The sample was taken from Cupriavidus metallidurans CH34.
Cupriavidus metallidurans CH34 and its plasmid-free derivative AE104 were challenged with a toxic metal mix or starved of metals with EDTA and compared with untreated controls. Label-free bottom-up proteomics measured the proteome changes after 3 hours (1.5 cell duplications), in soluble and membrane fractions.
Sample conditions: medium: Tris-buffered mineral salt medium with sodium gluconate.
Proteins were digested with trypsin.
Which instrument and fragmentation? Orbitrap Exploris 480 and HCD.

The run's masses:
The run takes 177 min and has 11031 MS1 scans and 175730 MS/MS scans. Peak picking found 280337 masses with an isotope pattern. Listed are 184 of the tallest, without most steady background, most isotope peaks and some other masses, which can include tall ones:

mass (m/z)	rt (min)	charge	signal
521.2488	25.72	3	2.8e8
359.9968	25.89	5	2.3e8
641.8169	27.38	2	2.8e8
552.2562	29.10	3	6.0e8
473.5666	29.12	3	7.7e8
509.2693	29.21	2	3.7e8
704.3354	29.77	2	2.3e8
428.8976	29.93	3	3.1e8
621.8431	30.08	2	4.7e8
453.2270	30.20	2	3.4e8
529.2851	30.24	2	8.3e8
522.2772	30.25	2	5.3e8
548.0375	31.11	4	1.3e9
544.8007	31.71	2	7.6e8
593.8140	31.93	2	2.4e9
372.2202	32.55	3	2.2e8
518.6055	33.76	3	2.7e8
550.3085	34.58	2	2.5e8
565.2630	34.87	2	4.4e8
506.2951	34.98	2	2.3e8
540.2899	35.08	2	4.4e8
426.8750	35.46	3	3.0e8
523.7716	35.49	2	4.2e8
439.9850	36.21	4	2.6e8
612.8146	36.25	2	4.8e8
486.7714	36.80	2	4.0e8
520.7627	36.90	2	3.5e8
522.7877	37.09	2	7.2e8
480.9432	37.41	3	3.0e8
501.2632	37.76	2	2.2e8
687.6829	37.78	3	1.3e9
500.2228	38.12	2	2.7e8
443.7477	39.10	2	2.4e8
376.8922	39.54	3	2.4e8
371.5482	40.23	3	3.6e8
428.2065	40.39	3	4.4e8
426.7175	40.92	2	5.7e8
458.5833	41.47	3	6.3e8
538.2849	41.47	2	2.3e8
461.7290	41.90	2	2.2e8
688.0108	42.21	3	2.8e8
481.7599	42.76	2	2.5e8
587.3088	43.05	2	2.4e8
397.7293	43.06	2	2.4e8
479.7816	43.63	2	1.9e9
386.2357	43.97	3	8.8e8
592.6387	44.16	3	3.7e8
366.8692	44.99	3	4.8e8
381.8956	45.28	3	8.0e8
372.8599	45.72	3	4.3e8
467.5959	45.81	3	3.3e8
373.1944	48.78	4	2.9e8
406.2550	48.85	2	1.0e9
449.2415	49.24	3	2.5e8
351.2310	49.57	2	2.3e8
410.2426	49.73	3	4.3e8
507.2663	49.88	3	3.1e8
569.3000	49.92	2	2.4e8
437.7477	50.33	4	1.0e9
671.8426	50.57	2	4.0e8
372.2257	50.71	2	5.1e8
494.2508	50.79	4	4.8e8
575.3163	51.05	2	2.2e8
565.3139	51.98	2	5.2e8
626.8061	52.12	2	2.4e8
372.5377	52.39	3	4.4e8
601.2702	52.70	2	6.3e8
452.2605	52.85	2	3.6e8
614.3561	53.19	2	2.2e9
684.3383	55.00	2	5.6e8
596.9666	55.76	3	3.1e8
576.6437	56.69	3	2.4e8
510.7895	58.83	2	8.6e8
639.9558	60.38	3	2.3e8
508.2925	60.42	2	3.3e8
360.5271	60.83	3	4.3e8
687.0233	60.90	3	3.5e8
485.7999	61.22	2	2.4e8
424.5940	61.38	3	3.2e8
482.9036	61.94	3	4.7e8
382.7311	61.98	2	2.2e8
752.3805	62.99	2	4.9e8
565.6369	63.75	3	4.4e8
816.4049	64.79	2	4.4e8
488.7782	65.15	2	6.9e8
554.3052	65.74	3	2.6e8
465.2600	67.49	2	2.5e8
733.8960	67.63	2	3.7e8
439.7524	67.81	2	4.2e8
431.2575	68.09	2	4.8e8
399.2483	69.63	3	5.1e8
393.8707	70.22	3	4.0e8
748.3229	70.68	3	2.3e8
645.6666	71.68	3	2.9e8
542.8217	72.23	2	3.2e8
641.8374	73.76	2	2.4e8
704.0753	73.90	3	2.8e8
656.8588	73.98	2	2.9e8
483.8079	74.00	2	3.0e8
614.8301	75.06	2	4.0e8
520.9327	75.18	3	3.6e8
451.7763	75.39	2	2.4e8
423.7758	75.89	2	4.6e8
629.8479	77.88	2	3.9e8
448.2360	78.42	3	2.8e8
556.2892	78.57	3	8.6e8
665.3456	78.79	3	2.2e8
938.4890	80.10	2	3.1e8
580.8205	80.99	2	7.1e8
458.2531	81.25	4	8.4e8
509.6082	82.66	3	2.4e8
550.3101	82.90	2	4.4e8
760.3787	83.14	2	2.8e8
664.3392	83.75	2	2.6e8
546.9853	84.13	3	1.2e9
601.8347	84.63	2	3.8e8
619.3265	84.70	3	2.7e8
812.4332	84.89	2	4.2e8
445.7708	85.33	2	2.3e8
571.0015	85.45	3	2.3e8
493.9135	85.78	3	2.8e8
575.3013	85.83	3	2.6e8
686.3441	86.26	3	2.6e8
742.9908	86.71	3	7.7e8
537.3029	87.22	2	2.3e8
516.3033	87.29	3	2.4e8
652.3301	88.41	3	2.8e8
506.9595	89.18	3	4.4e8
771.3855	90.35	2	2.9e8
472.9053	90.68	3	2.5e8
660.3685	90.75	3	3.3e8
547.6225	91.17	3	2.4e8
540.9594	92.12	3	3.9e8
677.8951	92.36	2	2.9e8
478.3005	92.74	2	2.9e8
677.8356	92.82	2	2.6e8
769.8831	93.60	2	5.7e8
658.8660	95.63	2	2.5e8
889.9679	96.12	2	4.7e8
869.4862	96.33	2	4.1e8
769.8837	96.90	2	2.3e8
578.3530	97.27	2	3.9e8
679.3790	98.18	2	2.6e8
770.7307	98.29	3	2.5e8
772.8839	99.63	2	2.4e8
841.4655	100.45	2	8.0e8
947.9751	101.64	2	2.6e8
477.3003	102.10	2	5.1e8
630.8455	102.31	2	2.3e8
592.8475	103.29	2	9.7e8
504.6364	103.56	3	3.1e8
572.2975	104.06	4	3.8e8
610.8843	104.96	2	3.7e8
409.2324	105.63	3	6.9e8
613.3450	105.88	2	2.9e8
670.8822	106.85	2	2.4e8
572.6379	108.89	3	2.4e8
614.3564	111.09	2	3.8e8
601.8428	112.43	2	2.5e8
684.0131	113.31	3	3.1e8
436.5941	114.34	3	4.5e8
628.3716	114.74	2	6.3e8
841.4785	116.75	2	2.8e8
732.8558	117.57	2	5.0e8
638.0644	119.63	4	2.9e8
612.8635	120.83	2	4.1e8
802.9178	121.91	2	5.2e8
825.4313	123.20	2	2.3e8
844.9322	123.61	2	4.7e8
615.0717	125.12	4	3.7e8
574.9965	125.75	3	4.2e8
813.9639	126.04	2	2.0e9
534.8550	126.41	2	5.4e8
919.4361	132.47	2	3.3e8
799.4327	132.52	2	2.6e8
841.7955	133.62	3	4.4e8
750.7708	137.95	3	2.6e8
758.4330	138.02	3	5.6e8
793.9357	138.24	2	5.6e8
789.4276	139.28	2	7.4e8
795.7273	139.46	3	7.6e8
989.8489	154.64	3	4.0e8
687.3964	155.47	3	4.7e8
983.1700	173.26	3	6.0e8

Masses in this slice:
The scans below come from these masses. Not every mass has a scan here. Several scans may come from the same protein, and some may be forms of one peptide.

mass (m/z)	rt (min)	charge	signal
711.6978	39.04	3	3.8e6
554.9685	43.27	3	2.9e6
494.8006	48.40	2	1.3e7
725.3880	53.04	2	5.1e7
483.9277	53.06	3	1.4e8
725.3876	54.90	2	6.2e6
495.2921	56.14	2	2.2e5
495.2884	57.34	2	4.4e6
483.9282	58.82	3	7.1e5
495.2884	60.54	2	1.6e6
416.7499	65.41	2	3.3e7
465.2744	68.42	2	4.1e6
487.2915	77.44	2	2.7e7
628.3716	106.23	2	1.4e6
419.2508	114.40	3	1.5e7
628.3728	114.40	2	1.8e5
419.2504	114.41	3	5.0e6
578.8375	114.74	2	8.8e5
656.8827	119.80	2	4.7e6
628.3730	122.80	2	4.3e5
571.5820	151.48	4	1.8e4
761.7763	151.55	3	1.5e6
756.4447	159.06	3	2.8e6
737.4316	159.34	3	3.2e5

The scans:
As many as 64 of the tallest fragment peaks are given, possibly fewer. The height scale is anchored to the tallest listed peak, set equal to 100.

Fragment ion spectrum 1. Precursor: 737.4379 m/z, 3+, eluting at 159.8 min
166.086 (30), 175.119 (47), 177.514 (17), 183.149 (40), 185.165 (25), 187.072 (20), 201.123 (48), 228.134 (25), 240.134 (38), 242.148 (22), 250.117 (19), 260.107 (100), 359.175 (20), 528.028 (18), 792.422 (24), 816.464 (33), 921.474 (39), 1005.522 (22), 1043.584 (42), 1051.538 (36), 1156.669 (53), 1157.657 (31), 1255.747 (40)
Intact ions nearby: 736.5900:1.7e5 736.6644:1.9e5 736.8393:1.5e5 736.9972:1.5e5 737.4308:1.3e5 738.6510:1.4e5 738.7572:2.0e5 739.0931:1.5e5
Best match: MQVILLEKVINLGSLGDIVR
Chance of being right: 0.90
Protein: Large ribosomal subunit protein bL9 (rplI, Q1LLX1)
What each peak is:
- 175.119: y1
- 201.123: int(SL)
- 228.134: int(QV)
- 260.107: b2
- 359.175: b3
- 816.464: y8
- 1043.584: y10
- 1156.669: y11
- 1255.747: y12

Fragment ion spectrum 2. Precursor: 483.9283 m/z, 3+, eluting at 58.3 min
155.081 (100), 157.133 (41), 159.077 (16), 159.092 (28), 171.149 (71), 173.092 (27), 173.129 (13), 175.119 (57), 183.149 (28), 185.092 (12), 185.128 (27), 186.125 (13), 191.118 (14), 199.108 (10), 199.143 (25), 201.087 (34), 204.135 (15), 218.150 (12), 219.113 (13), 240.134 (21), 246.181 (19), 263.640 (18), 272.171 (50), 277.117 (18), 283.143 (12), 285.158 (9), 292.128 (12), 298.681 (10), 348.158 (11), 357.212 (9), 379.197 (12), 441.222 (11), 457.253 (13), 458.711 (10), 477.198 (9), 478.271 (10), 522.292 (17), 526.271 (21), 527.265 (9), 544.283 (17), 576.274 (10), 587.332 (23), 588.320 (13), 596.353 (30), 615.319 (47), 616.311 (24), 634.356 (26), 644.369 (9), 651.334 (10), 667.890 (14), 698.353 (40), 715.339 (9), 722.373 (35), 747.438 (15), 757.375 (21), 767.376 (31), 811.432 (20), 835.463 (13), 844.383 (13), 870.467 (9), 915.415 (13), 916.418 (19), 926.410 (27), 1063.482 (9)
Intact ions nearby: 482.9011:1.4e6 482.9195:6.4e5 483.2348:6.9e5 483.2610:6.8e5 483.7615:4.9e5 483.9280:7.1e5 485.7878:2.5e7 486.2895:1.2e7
Best match: RATQSAIAEFEVK
Chance of being right: 0.99
Protein: Large ribosomal subunit protein bL9 (rplI, Q1LLX1)
What each peak is:
- 246.181: y2
- 263.640: b5-H2O++
- 357.212: y3-H2O
- 457.253: b4
- 522.292: y4
- 526.271: b5-H2O
- 544.283: b5
- 615.319: b6
- 651.334: y5
- 722.373: y6
- 835.463: y7

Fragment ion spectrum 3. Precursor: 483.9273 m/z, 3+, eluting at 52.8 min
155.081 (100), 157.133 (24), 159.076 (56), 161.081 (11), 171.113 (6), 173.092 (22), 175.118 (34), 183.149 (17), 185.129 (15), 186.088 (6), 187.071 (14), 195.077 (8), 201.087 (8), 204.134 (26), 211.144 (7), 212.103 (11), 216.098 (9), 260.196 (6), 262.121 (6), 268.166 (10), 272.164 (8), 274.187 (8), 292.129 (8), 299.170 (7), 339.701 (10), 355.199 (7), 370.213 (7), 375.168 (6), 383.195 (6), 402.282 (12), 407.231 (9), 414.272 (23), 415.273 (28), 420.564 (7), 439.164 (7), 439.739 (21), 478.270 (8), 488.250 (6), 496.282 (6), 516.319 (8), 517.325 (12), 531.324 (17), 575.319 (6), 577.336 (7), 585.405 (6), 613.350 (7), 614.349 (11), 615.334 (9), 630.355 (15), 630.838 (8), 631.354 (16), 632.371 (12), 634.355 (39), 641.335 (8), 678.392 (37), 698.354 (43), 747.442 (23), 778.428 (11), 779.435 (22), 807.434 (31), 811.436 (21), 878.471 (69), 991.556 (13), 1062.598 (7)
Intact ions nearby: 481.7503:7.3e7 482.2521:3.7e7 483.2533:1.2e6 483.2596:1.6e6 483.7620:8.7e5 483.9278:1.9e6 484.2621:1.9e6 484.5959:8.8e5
Best match: ATQSAIAEFEVKR
Chance of being right: 0.99
Protein: Large ribosomal subunit protein bL9 (rplI, Q1LLX1)
What each peak is:
- 155.081: b2-H2O
- 173.092: b2
- 175.118: y1
- 339.701: y5++
- 402.282: y3
- 439.739: y7++
- 496.282: y8++
- 531.324: y4
- 575.319: y10++
- 630.838: y11-NH3++
- 678.392: y5
- 807.434: y6
- 878.471: y7
- 991.556: y8
- 1062.598: y9
Likely interfering peptide: GPLGYAM(ox)IK (2+, m/z 483.26): y2 260.196, b3 268.166, y3 407.231, y4 478.270, b5 488.250, y5 641.335, y6 698.354, y7 811.436

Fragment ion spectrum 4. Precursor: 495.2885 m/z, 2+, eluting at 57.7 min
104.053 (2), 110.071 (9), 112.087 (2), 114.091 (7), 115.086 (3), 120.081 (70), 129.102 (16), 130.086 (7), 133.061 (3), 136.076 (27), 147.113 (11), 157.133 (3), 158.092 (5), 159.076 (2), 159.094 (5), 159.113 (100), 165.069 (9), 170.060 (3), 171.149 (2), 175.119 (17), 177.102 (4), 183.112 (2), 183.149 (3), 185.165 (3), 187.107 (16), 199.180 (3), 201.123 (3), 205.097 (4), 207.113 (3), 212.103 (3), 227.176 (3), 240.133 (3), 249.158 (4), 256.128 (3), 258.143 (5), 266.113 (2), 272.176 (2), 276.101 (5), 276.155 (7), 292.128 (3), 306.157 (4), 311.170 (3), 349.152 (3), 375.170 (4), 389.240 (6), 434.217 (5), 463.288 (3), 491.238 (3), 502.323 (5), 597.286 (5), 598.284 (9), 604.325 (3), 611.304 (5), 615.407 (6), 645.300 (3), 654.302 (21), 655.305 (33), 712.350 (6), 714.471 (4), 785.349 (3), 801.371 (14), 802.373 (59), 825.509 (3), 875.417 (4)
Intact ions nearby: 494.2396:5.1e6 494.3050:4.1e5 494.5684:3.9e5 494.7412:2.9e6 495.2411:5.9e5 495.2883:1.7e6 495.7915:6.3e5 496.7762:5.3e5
Best match: M(ox)QVILLEK
Chance of being right: 0.90
Protein: Large ribosomal subunit protein bL9 (rplI, Q1LLX1)
What each peak is:
- 104.053: imm. M
- 129.102: y1-H2O
- 130.086: y1-NH3
- 147.113: y1
- 212.103: b2-CH4SO
- 258.143: y2-H2O
- 276.101: b2
- 276.155: y2
- 311.170: b3-CH4SO
- 375.170: b3
- 389.240: y3
- 463.288: precursor-CH4SO++
- 502.323: y4
- 615.407: y5
- 714.471: y6
- 825.509: y7-NH3

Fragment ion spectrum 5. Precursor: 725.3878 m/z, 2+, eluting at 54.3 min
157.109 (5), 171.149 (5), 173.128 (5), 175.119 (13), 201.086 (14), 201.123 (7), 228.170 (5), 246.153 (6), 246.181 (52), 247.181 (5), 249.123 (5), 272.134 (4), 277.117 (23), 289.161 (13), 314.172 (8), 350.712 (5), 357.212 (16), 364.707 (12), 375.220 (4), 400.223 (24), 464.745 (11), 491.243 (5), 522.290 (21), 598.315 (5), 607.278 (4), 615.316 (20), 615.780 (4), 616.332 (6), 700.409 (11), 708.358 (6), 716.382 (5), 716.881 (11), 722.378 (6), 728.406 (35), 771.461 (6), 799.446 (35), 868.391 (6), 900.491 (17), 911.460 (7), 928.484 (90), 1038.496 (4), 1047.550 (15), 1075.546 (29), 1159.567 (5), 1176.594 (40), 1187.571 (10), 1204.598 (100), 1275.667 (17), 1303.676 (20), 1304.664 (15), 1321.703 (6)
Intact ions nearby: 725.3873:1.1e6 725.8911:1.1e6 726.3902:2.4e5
The same neutral mass as scan 2, in a different charge state, but 4 min earlier. Recurring here: that scan's b6, y2, y4 and y6.
Best match: RATQSAIAEFEVK
Chance of being right: 0.99
Protein: Large ribosomal subunit protein bL9 (rplI, Q1LLX1)
What each peak is:
- 201.086: int(AE)
- 228.170: y2-H2O
- 246.181: y2
- 249.123: int(EF-CO)
- 277.117: int(EF)
- 314.172: int(IAE)
- 357.212: y3-H2O
- 364.707: b7++
- 375.220: y3
- 400.223: b8++
- 464.745: b9++
- 522.290: y4
- 615.316: b6
- 700.409: a7
- 716.382: precursor-H2O++
- 716.881: precursor-NH3++
- 722.378: y6
- 728.406: b7
- 799.446: b8
- 900.491: a9
- 911.460: b9-NH3
- 928.484: b9
- 1075.546: b10
- 1176.594: a11
- 1187.571: b11-NH3
- 1204.598: b11
- 1275.667: y12-H2O
- 1303.676: b12

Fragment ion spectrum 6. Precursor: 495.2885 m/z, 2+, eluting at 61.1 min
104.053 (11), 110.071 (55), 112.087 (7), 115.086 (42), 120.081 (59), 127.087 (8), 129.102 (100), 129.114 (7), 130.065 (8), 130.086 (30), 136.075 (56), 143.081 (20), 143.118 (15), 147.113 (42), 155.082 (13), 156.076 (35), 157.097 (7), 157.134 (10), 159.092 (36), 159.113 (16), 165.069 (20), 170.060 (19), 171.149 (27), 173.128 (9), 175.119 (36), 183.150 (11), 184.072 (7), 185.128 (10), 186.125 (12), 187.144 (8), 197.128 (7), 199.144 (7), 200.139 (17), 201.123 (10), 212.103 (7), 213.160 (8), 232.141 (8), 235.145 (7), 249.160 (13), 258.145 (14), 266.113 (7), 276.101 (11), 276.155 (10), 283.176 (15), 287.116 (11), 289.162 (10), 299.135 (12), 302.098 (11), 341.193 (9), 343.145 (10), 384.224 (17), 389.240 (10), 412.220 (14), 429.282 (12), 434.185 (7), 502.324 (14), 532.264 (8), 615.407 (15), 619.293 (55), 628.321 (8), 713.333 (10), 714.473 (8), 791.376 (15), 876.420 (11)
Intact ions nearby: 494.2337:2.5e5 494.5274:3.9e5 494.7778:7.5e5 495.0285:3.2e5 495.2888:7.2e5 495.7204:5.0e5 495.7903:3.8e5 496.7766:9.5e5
Same precursor as scan 4, but 3 min later. The peaks in common include scan 4's b2, y1, y2, y3, y4, y5 and y6.
Best match: M(ox)QVILLEK
Chance of being right: 0.90
Protein: Large ribosomal subunit protein bL9 (rplI, Q1LLX1)
What each peak is:
- 104.053: imm. M
- 129.102: y1-H2O
- 130.086: y1-NH3
- 147.113: y1
- 212.103: b2-CH4SO
- 258.145: y2-H2O
- 276.101: b2
- 276.155: y2
- 389.240: y3
- 502.324: y4
- 615.407: y5
- 714.473: y6

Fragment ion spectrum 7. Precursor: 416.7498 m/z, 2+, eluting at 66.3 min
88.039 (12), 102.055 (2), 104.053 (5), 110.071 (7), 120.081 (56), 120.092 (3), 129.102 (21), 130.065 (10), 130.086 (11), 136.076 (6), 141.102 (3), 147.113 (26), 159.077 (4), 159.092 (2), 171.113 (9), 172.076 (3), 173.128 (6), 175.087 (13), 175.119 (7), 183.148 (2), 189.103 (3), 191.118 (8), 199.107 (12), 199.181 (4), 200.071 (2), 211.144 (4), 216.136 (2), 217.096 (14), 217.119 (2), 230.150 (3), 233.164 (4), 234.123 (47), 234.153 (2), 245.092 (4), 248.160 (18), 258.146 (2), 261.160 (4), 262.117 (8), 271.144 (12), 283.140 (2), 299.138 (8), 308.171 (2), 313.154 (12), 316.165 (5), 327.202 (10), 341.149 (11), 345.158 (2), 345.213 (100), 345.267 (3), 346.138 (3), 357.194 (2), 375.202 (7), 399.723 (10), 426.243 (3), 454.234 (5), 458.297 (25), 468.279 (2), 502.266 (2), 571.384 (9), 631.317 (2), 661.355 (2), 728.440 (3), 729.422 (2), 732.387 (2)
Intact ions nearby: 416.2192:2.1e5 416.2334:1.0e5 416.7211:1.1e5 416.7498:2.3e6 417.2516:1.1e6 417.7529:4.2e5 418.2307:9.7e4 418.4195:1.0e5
Best match: NFLIPTK
Chance of being right: 0.99
Protein: Large ribosomal subunit protein bL9 (rplI, Q1LLX1)
What each peak is:
- 120.081: imm. F
- 129.102: y1-H2O
- 130.086: y1-NH3
- 147.113: y1
- 171.113: int(PT-CO)
- 183.148: int(IP-CO)
- 199.107: int(PT)
- 211.144: int(IP)
- 230.150: y2-H2O
- 233.164: int(FL-CO)
- 234.123: a2
- 245.092: b2-NH3
- 248.160: y2
- 261.160: int(FL)
- 262.117: b2
- 327.202: y3-H2O
- 345.213: y3
- 357.194: b3-H2O
- 375.202: b3
- 458.297: y4
- 571.384: y5

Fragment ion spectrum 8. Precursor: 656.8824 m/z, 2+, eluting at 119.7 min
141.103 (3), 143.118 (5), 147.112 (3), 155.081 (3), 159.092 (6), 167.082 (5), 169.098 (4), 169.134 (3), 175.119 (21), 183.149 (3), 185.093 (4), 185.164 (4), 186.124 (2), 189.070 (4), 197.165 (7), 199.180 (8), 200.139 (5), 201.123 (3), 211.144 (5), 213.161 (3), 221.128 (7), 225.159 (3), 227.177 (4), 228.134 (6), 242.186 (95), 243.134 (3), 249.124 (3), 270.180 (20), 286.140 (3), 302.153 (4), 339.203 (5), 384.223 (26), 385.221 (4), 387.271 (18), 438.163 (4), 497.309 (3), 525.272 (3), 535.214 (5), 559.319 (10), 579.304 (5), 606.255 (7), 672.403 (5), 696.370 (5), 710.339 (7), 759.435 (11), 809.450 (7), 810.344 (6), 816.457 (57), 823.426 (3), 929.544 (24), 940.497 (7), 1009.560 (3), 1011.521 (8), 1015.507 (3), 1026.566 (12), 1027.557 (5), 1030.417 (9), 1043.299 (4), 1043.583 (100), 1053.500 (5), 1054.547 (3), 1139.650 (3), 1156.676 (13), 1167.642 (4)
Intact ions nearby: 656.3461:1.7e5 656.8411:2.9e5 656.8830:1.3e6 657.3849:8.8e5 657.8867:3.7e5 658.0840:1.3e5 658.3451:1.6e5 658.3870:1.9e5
Relative to scan 1, this peptide measures about 897.54 Da lighter. The peaks in common include scan 1's y1, y8, y10 and y11.
Best match: (cam)-VINLGSLGDIVR
Chance of being right: 0.80
Other possibilities: other (0.20)
Protein: Large ribosomal subunit protein bL9 (rplI, Q1LLX1), if the peptide is right
What each peak is:
- 175.119: y1
- 185.164: int(IV-CO)
- 200.139: int(IN-CO)
- 201.123: int(SL)
- 213.161: int(IV)
- 228.134: int(IN)
- 242.186: a2
- 270.180: b2
- 286.140: int(LGD)
- 384.223: b3
- 387.271: y3
- 497.309: b4
- 559.319: y5
- 672.403: y6
- 759.435: y7
- 816.457: y8
- 929.544: y9
- 1026.566: y10-NH3
- 1043.583: y10
- 1139.650: y11-NH3
- 1156.676: y11

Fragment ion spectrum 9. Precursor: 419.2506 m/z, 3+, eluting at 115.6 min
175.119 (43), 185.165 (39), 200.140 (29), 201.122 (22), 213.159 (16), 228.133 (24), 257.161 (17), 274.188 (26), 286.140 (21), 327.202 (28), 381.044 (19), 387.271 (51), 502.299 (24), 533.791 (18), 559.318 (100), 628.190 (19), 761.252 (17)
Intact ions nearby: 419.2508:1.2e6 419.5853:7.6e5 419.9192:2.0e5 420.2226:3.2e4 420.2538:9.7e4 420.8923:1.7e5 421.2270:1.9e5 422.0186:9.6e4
Best match: VINLGSLGDIVR
Chance of being right: 0.99
Protein: Large ribosomal subunit protein bL9 (rplI, Q1LLX1)
What each peak is:
- 175.119: y1
- 185.165: a2
- 200.140: int(IN-CO)
- 201.122: int(SL)
- 213.159: b2
- 228.133: int(IN)
- 257.161: y2-NH3
- 274.188: y2
- 286.140: int(LGD)
- 327.202: b3
- 387.271: y3
- 502.299: y4
- 559.318: y5

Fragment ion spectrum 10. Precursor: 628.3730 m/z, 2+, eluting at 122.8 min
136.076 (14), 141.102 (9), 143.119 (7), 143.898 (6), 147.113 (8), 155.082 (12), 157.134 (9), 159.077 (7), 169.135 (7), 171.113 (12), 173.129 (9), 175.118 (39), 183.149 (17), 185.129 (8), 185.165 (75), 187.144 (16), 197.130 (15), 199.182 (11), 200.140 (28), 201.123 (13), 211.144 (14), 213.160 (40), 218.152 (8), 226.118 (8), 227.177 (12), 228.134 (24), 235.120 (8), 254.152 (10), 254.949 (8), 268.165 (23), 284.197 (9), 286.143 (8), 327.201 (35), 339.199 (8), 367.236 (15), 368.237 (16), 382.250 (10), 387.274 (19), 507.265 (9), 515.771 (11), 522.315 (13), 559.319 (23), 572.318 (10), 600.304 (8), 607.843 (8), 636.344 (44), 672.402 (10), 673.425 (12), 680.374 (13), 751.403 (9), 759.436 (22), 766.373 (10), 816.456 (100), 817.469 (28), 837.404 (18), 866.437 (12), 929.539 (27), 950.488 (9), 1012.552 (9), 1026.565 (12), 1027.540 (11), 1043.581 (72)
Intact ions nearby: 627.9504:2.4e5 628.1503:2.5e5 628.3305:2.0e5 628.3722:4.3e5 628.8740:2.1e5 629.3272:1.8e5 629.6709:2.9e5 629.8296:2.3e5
Same neutral mass as scan 9, in a different charge state, but 7 min later. The peaks in common include scan 9's b2, b3, y1, y3 and y5.
Best match: VINLGSLGDIVR
Chance of being right: 0.99
Protein: Large ribosomal subunit protein bL9 (rplI, Q1LLX1)
What each peak is:
- 143.119: int(LG-CO)
- 171.113: int(LG)
- 173.129: int(SL-CO)
- 175.118: y1
- 185.165: a2
- 200.140: int(IN-CO)
- 201.123: int(SL)
- 213.160: b2
- 228.134: int(IN)
- 327.201: b3
- 387.274: y3
- 559.319: y5
- 672.402: y6
- 759.436: y7
- 816.456: y8
- 929.539: y9
- 1026.565: y10-NH3
- 1043.581: y10

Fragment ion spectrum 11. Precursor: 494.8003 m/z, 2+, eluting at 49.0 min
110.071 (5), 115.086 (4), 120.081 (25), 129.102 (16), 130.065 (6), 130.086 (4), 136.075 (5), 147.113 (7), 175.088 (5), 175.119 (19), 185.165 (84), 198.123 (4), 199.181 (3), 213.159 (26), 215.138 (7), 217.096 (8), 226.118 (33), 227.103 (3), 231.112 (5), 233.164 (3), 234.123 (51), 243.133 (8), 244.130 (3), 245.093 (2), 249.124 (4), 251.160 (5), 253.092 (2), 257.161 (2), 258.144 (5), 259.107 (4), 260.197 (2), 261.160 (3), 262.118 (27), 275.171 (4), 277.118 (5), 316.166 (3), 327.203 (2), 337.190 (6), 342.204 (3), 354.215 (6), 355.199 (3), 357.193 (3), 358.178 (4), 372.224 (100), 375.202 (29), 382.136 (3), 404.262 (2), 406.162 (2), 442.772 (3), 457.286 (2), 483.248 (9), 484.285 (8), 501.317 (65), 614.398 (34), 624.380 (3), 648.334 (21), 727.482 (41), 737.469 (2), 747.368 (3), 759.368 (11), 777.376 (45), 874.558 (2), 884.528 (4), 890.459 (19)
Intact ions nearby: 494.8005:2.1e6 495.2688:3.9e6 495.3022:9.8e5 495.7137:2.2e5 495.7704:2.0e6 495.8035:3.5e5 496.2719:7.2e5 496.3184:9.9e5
Relative to scan 7, the neutral mass is about 156.10 Da heavier. The peaks in common include that scan's b2 and b3. Moved by the same mass: scan 7's y2 to 404.262 (y3 here), y3 to 501.317 (y4 here), y4 to 614.398 (y5 here), y5 to 727.482 (y6 here).
Best match: NFLIPTKR
Chance of being right: 0.99
Protein: Large ribosomal subunit protein bL9 (rplI, Q1LLX1)
What each peak is:
- 120.081: imm. F
- 175.119: y1
- 234.123: a2
- 245.093: b2-NH3
- 251.160: y4++
- 262.118: b2
- 327.203: int(PTK)
- 357.193: b3-H2O
- 358.178: b3-NH3
- 375.202: b3
- 404.262: y3
- 484.285: y4-NH3
- 501.317: y4
- 614.398: y5
- 727.482: y6
- 874.558: y7
Likely interfering peptide: VLEFEPQK (2+, m/z 495.27): y1 147.113, b2 213.159, y2 275.171, b3 342.204, y3 372.224, y5 648.334, y6 777.376, y7 890.459

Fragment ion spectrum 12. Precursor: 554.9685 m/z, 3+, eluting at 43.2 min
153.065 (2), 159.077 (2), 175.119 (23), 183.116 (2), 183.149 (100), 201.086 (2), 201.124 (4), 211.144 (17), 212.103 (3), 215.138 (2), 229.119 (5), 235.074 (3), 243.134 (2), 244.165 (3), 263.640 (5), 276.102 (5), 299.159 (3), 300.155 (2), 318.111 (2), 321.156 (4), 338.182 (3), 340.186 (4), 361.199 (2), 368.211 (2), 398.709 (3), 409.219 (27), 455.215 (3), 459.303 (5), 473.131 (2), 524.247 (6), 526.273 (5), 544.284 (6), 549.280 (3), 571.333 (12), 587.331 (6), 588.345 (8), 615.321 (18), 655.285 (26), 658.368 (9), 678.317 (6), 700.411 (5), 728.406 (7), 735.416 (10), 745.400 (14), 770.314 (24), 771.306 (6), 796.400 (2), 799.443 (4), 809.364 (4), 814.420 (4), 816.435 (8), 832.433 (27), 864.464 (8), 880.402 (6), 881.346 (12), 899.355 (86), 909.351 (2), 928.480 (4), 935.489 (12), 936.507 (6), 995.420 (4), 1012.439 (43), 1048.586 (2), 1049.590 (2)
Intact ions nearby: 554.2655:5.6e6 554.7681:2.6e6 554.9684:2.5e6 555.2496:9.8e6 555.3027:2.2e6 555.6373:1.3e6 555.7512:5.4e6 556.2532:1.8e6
Compared with scan 2, the neutral mass is about 213.12 Da heavier. Shared peaks include scan 2's b5 and b6. Shifted by that mass: scan 2's y2 to 459.303 (y3 here), y4 to 735.416 (y5 here), y5 to 864.464 (y6 here), y6 to 935.489 (y7 here), y7 to 1048.586 (y8 here).
Best match: RATQSAIAEFEVK(cam)R
Chance of being right: 0.70
Other possibilities: other (0.30)
Protein: Large ribosomal subunit protein bL9 (rplI, Q1LLX1), if the peptide is right
What each peak is:
- 175.119: y1
- 263.640: b5-H2O++
- 299.159: b6-H2O++
- 368.211: y5++
- 459.303: y3
- 526.273: b5-H2O
- 544.284: b5
- 588.345: y4
- 615.321: b6
- 700.411: a7
- 728.406: b7
- 735.416: y5
- 799.443: b8
- 864.464: y6
- 928.480: b9
- 935.489: y7
- 1048.586: y8
- 1049.590: y8 M+1

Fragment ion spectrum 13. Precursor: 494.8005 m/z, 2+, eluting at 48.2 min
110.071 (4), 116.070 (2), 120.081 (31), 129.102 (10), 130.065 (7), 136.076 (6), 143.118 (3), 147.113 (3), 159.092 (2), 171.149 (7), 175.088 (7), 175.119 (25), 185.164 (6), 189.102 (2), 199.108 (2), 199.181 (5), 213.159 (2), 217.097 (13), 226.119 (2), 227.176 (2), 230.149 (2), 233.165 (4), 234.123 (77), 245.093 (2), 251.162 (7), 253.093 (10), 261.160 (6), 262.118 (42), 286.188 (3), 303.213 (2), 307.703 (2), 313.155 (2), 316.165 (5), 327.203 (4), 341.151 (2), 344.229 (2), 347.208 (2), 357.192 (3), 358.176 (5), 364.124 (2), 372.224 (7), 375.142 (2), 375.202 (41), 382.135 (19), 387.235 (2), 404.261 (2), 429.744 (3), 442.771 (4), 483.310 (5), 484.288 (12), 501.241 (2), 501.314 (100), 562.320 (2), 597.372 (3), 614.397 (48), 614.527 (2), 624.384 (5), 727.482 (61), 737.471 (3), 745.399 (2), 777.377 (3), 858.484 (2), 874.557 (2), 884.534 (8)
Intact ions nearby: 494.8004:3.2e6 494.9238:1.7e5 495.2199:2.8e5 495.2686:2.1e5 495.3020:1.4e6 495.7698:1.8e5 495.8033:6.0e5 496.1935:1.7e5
The same precursor as scan 11. Shared peaks include scan 11's b3, y1, y3, y4, y4++, y5, y6 and y7.
Best match: NFLIPTKR
Chance of being right: 0.99
Protein: Large ribosomal subunit protein bL9 (rplI, Q1LLX1)
What each peak is:
- 120.081: imm. F
- 175.119: y1
- 199.108: int(PT)
- 199.181: int(LI-CO)
- 227.176: int(LI)
- 230.149: int(TK)
- 233.165: int(FL-CO)
- 234.123: a2
- 245.093: b2-NH3
- 251.162: y4++
- 261.160: int(FL)
- 262.118: b2
- 286.188: y2-NH3
- 303.213: y2
- 307.703: y5++
- 327.203: int(PTK)
- 347.208: a3
- 357.192: b3-H2O
- 358.176: b3-NH3
- 375.202: b3
- 387.235: y3-NH3
- 404.261: y3
- 484.288: y4-NH3
- 501.314: y4
- 597.372: y5-NH3
- 614.397: y5
- 727.482: y6
- 874.557: y7

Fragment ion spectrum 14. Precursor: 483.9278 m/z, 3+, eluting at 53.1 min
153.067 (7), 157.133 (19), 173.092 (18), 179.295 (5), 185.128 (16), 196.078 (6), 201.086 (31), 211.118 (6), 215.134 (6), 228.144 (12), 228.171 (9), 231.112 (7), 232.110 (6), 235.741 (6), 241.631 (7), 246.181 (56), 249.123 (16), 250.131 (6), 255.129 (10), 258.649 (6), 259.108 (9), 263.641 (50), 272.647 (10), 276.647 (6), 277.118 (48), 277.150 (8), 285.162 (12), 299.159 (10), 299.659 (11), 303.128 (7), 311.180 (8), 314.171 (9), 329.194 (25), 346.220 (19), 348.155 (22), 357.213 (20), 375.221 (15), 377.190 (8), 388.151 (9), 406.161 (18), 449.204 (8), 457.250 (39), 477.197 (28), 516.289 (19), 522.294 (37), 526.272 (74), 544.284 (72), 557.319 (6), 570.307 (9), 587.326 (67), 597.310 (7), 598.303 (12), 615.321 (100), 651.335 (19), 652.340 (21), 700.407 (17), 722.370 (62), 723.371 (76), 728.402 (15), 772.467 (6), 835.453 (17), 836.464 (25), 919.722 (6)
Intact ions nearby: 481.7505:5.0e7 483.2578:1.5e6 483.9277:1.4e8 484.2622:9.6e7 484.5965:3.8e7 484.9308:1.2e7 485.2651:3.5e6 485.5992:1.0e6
Same neutral mass as scan 5, at another charge. The peaks in common include scan 5's b6, b7, y2, y3, y4 and y6.
Best match: RATQSAIAEFEVK
Chance of being right: 0.99
Protein: Large ribosomal subunit protein bL9 (rplI, Q1LLX1)
What each peak is:
- 157.133: int(AI-CO)
- 173.092: int(AT)
- 185.128: int(AI)
- 201.086: int(AE)
- 211.118: b2-NH3
- 228.144: b2
- 228.171: y2-H2O
- 246.181: y2
- 249.123: int(EF-CO)
- 259.108: int(EF-H2O)
- 263.641: b5-H2O++
- 272.647: b5++
- 277.118: int(EF)
- 299.159: b6-H2O++
- 311.180: b3-H2O
- 314.171: int(IAE)
- 329.194: b3
- 348.155: int(AEF)
- 357.213: y3-H2O
- 375.221: y3
- 388.151: int(EFE-H2O)
- 406.161: int(EFE)
- 457.250: b4
- 477.197: int(AEFE)
- 516.289: a5
- 522.294: y4
- 526.272: b5-H2O
- 544.284: b5
- 587.326: a6
- 597.310: b6-H2O
- 598.303: b6-NH3
- 615.321: b6
- 651.335: y5
- 652.340: b12++
- 700.407: a7
- 722.370: y6
- 728.402: b7
- 835.453: y7

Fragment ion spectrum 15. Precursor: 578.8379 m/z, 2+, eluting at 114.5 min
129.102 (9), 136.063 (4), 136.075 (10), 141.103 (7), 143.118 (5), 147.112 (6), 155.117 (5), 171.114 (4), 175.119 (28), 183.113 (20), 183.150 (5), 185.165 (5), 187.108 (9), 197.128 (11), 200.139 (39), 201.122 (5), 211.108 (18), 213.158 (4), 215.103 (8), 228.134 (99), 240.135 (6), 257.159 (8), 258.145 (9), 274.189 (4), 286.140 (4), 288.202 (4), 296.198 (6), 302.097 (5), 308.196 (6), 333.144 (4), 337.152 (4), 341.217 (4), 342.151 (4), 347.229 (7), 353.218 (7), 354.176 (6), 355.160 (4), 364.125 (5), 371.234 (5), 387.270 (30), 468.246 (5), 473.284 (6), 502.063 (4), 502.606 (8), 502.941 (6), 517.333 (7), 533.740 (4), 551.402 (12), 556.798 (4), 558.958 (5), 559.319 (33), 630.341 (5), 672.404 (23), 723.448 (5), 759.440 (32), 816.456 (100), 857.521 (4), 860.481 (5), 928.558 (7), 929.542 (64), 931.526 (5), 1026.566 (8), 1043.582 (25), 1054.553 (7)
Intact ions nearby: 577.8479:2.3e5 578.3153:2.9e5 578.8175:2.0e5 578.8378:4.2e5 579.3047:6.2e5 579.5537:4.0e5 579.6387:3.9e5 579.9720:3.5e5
Compared with scan 9, the neutral mass is about 99.07 Da lighter. Shared peaks include scan 9's y1, y2, y3 and y5. Moved by the same mass: scan 9's b3 to 228.134 (b2 here).
Best match: INLGSLGDIVR
Chance of being right: 0.99
Protein: Large ribosomal subunit protein bL9 (rplI, Q1LLX1)
What each peak is:
- 143.118: int(LG-CO)
- 171.114: int(LG)
- 175.119: y1
- 183.113: int(SL-H2O)
- 185.165: int(IV-CO)
- 200.139: a2
- 201.122: int(SL)
- 211.108: b2-NH3
- 213.158: int(IV)
- 228.134: b2
- 240.135: int(LGS-H2O)
- 257.159: y2-NH3
- 258.145: int(LGS)
- 274.189: y2
- 286.140: int(LGD)
- 341.217: b3
- 387.270: y3
- 468.246: b5-NH3
- 559.319: y5
- 672.404: y6
- 759.440: y7
- 816.456: y8
- 929.542: y9
- 1043.582: y10

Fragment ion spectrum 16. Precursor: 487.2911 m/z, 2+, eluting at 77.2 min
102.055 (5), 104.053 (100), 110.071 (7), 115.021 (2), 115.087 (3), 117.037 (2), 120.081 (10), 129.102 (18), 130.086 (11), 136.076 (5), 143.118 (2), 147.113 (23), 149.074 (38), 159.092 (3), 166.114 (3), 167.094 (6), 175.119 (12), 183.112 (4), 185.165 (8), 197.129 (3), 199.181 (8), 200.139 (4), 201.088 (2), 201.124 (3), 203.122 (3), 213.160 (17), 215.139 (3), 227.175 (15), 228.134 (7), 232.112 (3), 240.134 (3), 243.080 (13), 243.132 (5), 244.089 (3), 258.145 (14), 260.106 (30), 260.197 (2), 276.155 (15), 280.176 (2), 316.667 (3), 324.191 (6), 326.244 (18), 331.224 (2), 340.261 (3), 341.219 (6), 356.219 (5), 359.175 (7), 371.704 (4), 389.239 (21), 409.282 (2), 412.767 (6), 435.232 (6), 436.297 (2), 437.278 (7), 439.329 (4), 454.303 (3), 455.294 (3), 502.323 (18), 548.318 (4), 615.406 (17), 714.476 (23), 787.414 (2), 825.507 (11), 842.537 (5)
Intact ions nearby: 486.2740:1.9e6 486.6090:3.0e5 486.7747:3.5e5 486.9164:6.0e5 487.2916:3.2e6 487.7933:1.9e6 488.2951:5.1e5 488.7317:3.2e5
Compared with scan 4, this peptide measures about 15.99 Da lighter. The peaks in common include that scan's y1, y2, y3, y4, y5 and y6. Moved by the same mass: scan 4's b2 to 260.106, b3 to 359.175.
Best match: MQVILLEK
Chance of being right: 0.99
Protein: Large ribosomal subunit protein bL9 (rplI, Q1LLX1)
What each peak is:
- 102.055: imm. E
- 104.053: imm. M
- 129.102: y1-H2O
- 130.086: y1-NH3
- 147.113: y1
- 185.165: int(VI-CO)
- 199.181: int(IL-CO)
- 200.139: int(QV-CO)
- 213.160: int(VI)
- 215.139: int(LE-CO)
- 227.175: int(IL)
- 228.134: int(QV)
- 232.112: a2
- 243.080: b2-NH3
- 243.132: int(LE)
- 258.145: y2-H2O
- 260.106: b2
- 276.155: y2
- 326.244: int(VIL)
- 340.261: int(ILL)
- 341.219: int(QVI)
- 356.219: int(LLE)
- 359.175: b3
- 389.239: y3
- 412.767: y7-H2O++
- 439.329: int(VILL)
- 454.303: int(QVIL)
- 502.323: y4
- 615.406: y5
- 714.476: y6
- 825.507: y7-NH3
- 842.537: y7

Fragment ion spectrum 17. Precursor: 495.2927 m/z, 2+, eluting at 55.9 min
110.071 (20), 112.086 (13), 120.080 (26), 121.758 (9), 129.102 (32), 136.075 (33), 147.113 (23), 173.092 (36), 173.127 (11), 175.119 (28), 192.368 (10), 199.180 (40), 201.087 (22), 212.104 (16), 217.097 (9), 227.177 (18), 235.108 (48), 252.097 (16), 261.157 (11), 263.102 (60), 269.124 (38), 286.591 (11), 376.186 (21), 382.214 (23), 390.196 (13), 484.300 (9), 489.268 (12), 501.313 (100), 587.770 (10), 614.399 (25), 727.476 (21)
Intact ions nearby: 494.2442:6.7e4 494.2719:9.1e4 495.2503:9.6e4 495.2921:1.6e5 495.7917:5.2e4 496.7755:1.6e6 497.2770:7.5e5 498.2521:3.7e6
Relative to scan 13, this peptide measures about 0.98 Da heavier. Shared peaks include that scan's y1, y4, y5 and y6. Shifted by that mass: that scan's b2 to 263.102, b3 to 376.186.
Best match: N(deam)FLIPTKR
Chance of being right: 0.95
Protein: Large ribosomal subunit protein bL9 (rplI, Q1LLX1)
What each peak is:
- 112.086: imm. R-NH3
- 120.080: imm. F
- 175.119: y1
- 235.108: a2
- 261.157: int(FL)
- 263.102: b2
- 376.186: b3
- 489.268: b4
- 501.313: y4
- 614.399: y5
- 727.476: y6

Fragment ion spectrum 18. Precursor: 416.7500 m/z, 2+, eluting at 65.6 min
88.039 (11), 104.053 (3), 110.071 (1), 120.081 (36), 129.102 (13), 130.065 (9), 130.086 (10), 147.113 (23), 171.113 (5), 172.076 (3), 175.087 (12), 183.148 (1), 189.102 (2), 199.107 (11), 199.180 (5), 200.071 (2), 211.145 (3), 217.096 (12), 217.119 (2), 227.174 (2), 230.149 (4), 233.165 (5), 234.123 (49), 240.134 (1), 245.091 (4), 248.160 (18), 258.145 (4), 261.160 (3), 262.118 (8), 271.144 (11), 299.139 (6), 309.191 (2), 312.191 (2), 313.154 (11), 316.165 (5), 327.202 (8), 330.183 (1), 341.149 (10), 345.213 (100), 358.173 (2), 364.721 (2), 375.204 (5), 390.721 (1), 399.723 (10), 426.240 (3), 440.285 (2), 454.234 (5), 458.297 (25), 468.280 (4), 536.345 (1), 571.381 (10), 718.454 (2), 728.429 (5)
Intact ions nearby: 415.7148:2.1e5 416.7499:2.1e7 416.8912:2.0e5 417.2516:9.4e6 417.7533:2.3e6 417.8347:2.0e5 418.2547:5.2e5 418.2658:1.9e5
Same precursor as scan 7. The peaks in common include scan 7's b2, b3, y1, y2, y3, y4 and y5.
Best match: NFLIPTK
Chance of being right: 0.99
Protein: Large ribosomal subunit protein bL9 (rplI, Q1LLX1)
What each peak is:
- 120.081: imm. F
- 129.102: y1-H2O
- 130.086: y1-NH3
- 147.113: y1
- 171.113: int(PT-CO)
- 183.148: int(IP-CO)
- 199.107: int(PT)
- 199.180: int(LI-CO)
- 211.145: int(IP)
- 227.174: int(LI)
- 230.149: y2-H2O
- 233.165: int(FL-CO)
- 234.123: a2
- 245.091: b2-NH3
- 248.160: y2
- 261.160: int(FL)
- 262.118: b2
- 312.191: int(IPT)
- 327.202: y3-H2O
- 345.213: y3
- 358.173: b3-NH3
- 375.204: b3
- 440.285: y4-H2O
- 458.297: y4
- 571.381: y5
- 718.454: y6

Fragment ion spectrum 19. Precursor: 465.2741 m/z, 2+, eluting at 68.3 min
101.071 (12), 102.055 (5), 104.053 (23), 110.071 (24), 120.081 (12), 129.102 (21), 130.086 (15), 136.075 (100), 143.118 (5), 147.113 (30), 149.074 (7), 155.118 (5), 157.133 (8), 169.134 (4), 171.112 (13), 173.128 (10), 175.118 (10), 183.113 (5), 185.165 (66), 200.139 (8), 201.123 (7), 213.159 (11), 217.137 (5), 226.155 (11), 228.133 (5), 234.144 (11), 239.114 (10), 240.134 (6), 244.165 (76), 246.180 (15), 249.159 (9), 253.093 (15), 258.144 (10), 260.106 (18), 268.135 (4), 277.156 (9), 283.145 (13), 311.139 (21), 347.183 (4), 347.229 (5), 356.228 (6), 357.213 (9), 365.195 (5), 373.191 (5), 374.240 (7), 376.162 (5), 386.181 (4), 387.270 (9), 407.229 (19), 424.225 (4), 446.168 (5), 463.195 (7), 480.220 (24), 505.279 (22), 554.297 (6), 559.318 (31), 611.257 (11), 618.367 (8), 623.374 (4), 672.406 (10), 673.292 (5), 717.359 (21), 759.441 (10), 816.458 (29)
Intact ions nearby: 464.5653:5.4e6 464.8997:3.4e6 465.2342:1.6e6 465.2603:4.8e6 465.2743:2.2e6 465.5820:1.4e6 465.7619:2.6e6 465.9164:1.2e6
Relative to scan 15, the neutral mass is about 227.13 Da lighter. Shared peaks include scan 15's y1, y3, y5, y6, y7 and y8.
Best match: LGSLGDIVR
Chance of being right: 0.90
Protein: Large ribosomal subunit protein bL9 (rplI, Q1LLX1)
What each peak is:
- 143.118: a2
- 171.112: b2
- 175.118: y1
- 240.134: b3-H2O
- 258.144: b3
- 387.270: y3
- 559.318: y5
- 672.406: y6
- 759.441: y7
- 816.458: y8

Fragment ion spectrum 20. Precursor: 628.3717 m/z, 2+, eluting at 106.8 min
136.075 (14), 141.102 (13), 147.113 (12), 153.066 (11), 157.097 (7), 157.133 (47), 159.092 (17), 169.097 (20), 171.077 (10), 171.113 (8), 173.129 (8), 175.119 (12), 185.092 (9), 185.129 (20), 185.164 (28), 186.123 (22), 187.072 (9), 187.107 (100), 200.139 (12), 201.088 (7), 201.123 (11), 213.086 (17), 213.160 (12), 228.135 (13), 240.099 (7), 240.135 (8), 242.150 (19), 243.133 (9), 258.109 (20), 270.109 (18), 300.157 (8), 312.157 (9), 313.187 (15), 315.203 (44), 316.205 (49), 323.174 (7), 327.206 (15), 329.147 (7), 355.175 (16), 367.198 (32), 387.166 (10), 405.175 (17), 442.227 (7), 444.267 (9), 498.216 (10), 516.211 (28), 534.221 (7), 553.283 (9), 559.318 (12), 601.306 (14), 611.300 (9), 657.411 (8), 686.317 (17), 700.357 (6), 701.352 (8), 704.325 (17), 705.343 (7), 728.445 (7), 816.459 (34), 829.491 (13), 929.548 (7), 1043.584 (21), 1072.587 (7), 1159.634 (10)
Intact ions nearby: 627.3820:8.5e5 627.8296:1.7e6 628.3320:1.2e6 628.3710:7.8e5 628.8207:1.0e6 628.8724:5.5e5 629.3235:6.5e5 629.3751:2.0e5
The same neutral mass as scan 9, at another charge, but 9 min earlier. Shared peaks include that scan's b2, b3, y1 and y5.
Best match: VINLGSLGDIVR
Chance of being right: 0.90
Protein: Large ribosomal subunit protein bL9 (rplI, Q1LLX1)
What each peak is:
- 175.119: y1
- 185.164: a2
- 213.160: b2
- 327.206: b3
- 559.318: y5
- 816.459: y8
- 929.548: y9
- 1043.584: y10

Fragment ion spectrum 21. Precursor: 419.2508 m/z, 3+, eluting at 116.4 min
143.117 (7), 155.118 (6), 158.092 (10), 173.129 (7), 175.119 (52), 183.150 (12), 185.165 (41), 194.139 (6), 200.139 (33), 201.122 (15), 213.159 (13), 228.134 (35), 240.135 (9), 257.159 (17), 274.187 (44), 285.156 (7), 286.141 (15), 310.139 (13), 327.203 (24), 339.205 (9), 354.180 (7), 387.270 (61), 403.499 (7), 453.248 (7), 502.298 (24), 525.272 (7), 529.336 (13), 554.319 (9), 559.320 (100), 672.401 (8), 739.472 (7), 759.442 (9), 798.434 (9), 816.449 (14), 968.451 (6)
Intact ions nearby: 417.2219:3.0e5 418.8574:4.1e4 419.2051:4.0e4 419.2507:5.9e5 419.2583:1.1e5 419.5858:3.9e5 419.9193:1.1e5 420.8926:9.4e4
The same precursor as scan 9. Shared peaks include that scan's b2, b3, y1, y2, y3, y4 and y5.
Best match: VINLGSLGDIVR
Chance of being right: 0.99
Protein: Large ribosomal subunit protein bL9 (rplI, Q1LLX1)
What each peak is:
- 158.092: y1-NH3
- 173.129: int(SL-CO)
- 175.119: y1
- 185.165: a2
- 194.139: y3++
- 200.139: int(IN-CO)
- 201.122: int(SL)
- 213.159: b2
- 228.134: int(IN)
- 257.159: y2-NH3
- 274.187: y2
- 285.156: int(NLG)
- 286.141: int(LGD)
- 327.203: b3
- 387.270: y3
- 502.298: y4
- 559.320: y5
- 672.401: y6
- 759.442: y7
- 816.449: y8

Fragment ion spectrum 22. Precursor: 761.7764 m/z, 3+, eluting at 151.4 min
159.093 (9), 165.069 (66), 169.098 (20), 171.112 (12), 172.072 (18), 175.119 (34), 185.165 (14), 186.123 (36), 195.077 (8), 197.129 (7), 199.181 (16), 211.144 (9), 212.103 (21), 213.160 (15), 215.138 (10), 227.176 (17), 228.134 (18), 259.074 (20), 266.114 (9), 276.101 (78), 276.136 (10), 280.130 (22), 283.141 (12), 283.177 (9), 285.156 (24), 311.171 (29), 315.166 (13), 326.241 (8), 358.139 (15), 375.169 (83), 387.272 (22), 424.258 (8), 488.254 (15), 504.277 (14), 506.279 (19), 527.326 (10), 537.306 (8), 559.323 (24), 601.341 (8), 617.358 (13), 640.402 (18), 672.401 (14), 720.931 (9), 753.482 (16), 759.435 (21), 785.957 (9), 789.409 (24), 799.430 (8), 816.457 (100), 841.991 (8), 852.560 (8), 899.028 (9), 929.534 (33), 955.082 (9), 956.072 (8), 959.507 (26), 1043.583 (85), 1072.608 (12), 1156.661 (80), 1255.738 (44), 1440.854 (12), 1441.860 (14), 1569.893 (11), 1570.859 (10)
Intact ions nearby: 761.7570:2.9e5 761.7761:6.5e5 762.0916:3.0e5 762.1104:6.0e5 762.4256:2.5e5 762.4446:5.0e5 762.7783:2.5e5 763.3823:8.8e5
Relative to scan 1, the neutral mass is about 73.02 Da heavier. The peaks in common include scan 1's y1, y8, y10, y11 and y12.
Best match: M(ox)QVILLEK(cam)VINLGSLGDIVR
Chance of being right: 0.90
Protein: Large ribosomal subunit protein bL9 (rplI, Q1LLX1)
What each peak is:
- 171.112: int(LG)
- 175.119: y1
- 185.165: int(VI-CO)
- 199.181: int(IL-CO)
- 212.103: b2-CH4SO
- 213.160: int(VI)
- 227.176: int(IL)
- 228.134: int(QV)
- 259.074: b2-NH3
- 276.101: b2
- 285.156: int(NLG)
- 311.171: b3-CH4SO
- 315.166: int(EK(cam))
- 326.241: int(VIL)
- 358.139: b3-NH3
- 375.169: b3
- 387.272: y3
- 424.258: b4-CH4SO
- 488.254: b4
- 506.279: b8-NH3++
- 559.323: y5
- 601.341: b5
- 672.401: y6
- 720.931: y13++
- 759.435: y7
- 799.430: y8-NH3
- 816.457: y8
- 841.991: y15++
- 929.534: y9
- 955.082: y17++
- 1043.583: y10
- 1156.661: y11
- 1255.738: y12
- 1440.854: y13
- 1441.860: y13 M+1
- 1569.893: y14

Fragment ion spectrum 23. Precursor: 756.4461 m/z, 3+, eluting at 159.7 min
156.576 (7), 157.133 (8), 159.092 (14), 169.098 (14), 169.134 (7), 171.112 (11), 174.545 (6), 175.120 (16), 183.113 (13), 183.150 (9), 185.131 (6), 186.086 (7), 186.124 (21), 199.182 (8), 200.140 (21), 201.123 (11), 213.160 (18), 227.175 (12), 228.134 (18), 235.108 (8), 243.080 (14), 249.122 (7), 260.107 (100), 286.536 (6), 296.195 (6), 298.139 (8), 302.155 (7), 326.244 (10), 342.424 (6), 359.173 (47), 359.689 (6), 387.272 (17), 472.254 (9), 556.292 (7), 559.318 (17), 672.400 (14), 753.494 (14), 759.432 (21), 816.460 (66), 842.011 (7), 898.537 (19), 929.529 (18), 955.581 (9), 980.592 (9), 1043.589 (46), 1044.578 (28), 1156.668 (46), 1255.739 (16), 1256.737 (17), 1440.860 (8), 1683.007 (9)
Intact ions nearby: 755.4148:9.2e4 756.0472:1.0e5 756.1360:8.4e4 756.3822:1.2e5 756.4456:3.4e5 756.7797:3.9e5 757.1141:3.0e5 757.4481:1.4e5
Relative to scan 1, the neutral mass is about 57.02 Da heavier. Recurring here: that scan's b2, b3, y1, y8, y10, y11 and y12.
Best match: MQVILLEK(cam)VINLGSLGDIVR
Chance of being right: 0.75
Other possibilities: other (0.25)
Protein: Large ribosomal subunit protein bL9 (rplI, Q1LLX1), if the peptide is right
What each peak is:
- 171.112: int(LG)
- 175.120: y1
- 183.113: int(SL-H2O)
- 199.182: int(IL-CO)
- 200.140: int(QV-CO)
- 201.123: int(SL)
- 213.160: int(VI)
- 227.175: int(IL)
- 228.134: int(QV)
- 243.080: b2-NH3
- 260.107: b2
- 326.244: int(VIL)
- 359.173: b3
- 387.272: y3
- 472.254: b4
- 559.318: y5
- 672.400: y6
- 759.432: y7
- 816.460: y8
- 898.537: y16++
- 929.529: y9
- 1043.589: y10
- 1156.668: y11
- 1255.739: y12
- 1256.737: y12 M+1
- 1440.860: y13
- 1683.007: y15

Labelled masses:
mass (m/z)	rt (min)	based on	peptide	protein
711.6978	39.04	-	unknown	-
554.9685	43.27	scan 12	RATQSAIAEFEVK(cam)R (uncertain)	rplI, if the peptide is right
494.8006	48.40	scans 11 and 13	NFLIPTKR	rplI
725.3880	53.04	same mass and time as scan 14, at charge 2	RATQSAIAEFEVK	rplI
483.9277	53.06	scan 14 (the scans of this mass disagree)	RATQSAIAEFEVK	rplI
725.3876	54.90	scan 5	RATQSAIAEFEVK	rplI
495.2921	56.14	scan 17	N(deam)FLIPTKR	rplI
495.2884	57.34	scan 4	M(ox)QVILLEK	rplI
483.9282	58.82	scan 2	RATQSAIAEFEVK	rplI
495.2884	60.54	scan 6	M(ox)QVILLEK	rplI
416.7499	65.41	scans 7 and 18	NFLIPTK	rplI
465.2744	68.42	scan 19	LGSLGDIVR	rplI
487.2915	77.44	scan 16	MQVILLEK	rplI
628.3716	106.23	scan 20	VINLGSLGDIVR	rplI
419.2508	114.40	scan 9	VINLGSLGDIVR	rplI
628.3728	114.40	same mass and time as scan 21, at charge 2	VINLGSLGDIVR	rplI
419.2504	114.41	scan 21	VINLGSLGDIVR	rplI
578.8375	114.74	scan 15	INLGSLGDIVR	rplI
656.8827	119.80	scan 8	(cam)-VINLGSLGDIVR (uncertain)	rplI, if the peptide is right
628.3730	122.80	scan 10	VINLGSLGDIVR	rplI
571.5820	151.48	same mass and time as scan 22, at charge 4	M(ox)QVILLEK(cam)VINLGSLGDIVR	rplI
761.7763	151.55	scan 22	M(ox)QVILLEK(cam)VINLGSLGDIVR	rplI
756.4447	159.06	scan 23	MQVILLEK(cam)VINLGSLGDIVR (uncertain)	rplI, if the peptide is right
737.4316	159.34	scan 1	MQVILLEKVINLGSLGDIVR	rplI

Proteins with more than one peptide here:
- Scans 1, 2, 3, 4, 5, 6, 7, 9, 10, 11, 13, 14, 15, 16, 17, 18, 19, 20, 21 and 22: 9 peptides of Large ribosomal subunit protein bL9 (rplI, Q1LLX1). These scans cover residues 1-20, 28-35 and 38-51 of its 150 residues. Scans 8, 12 and 23 may belong here too.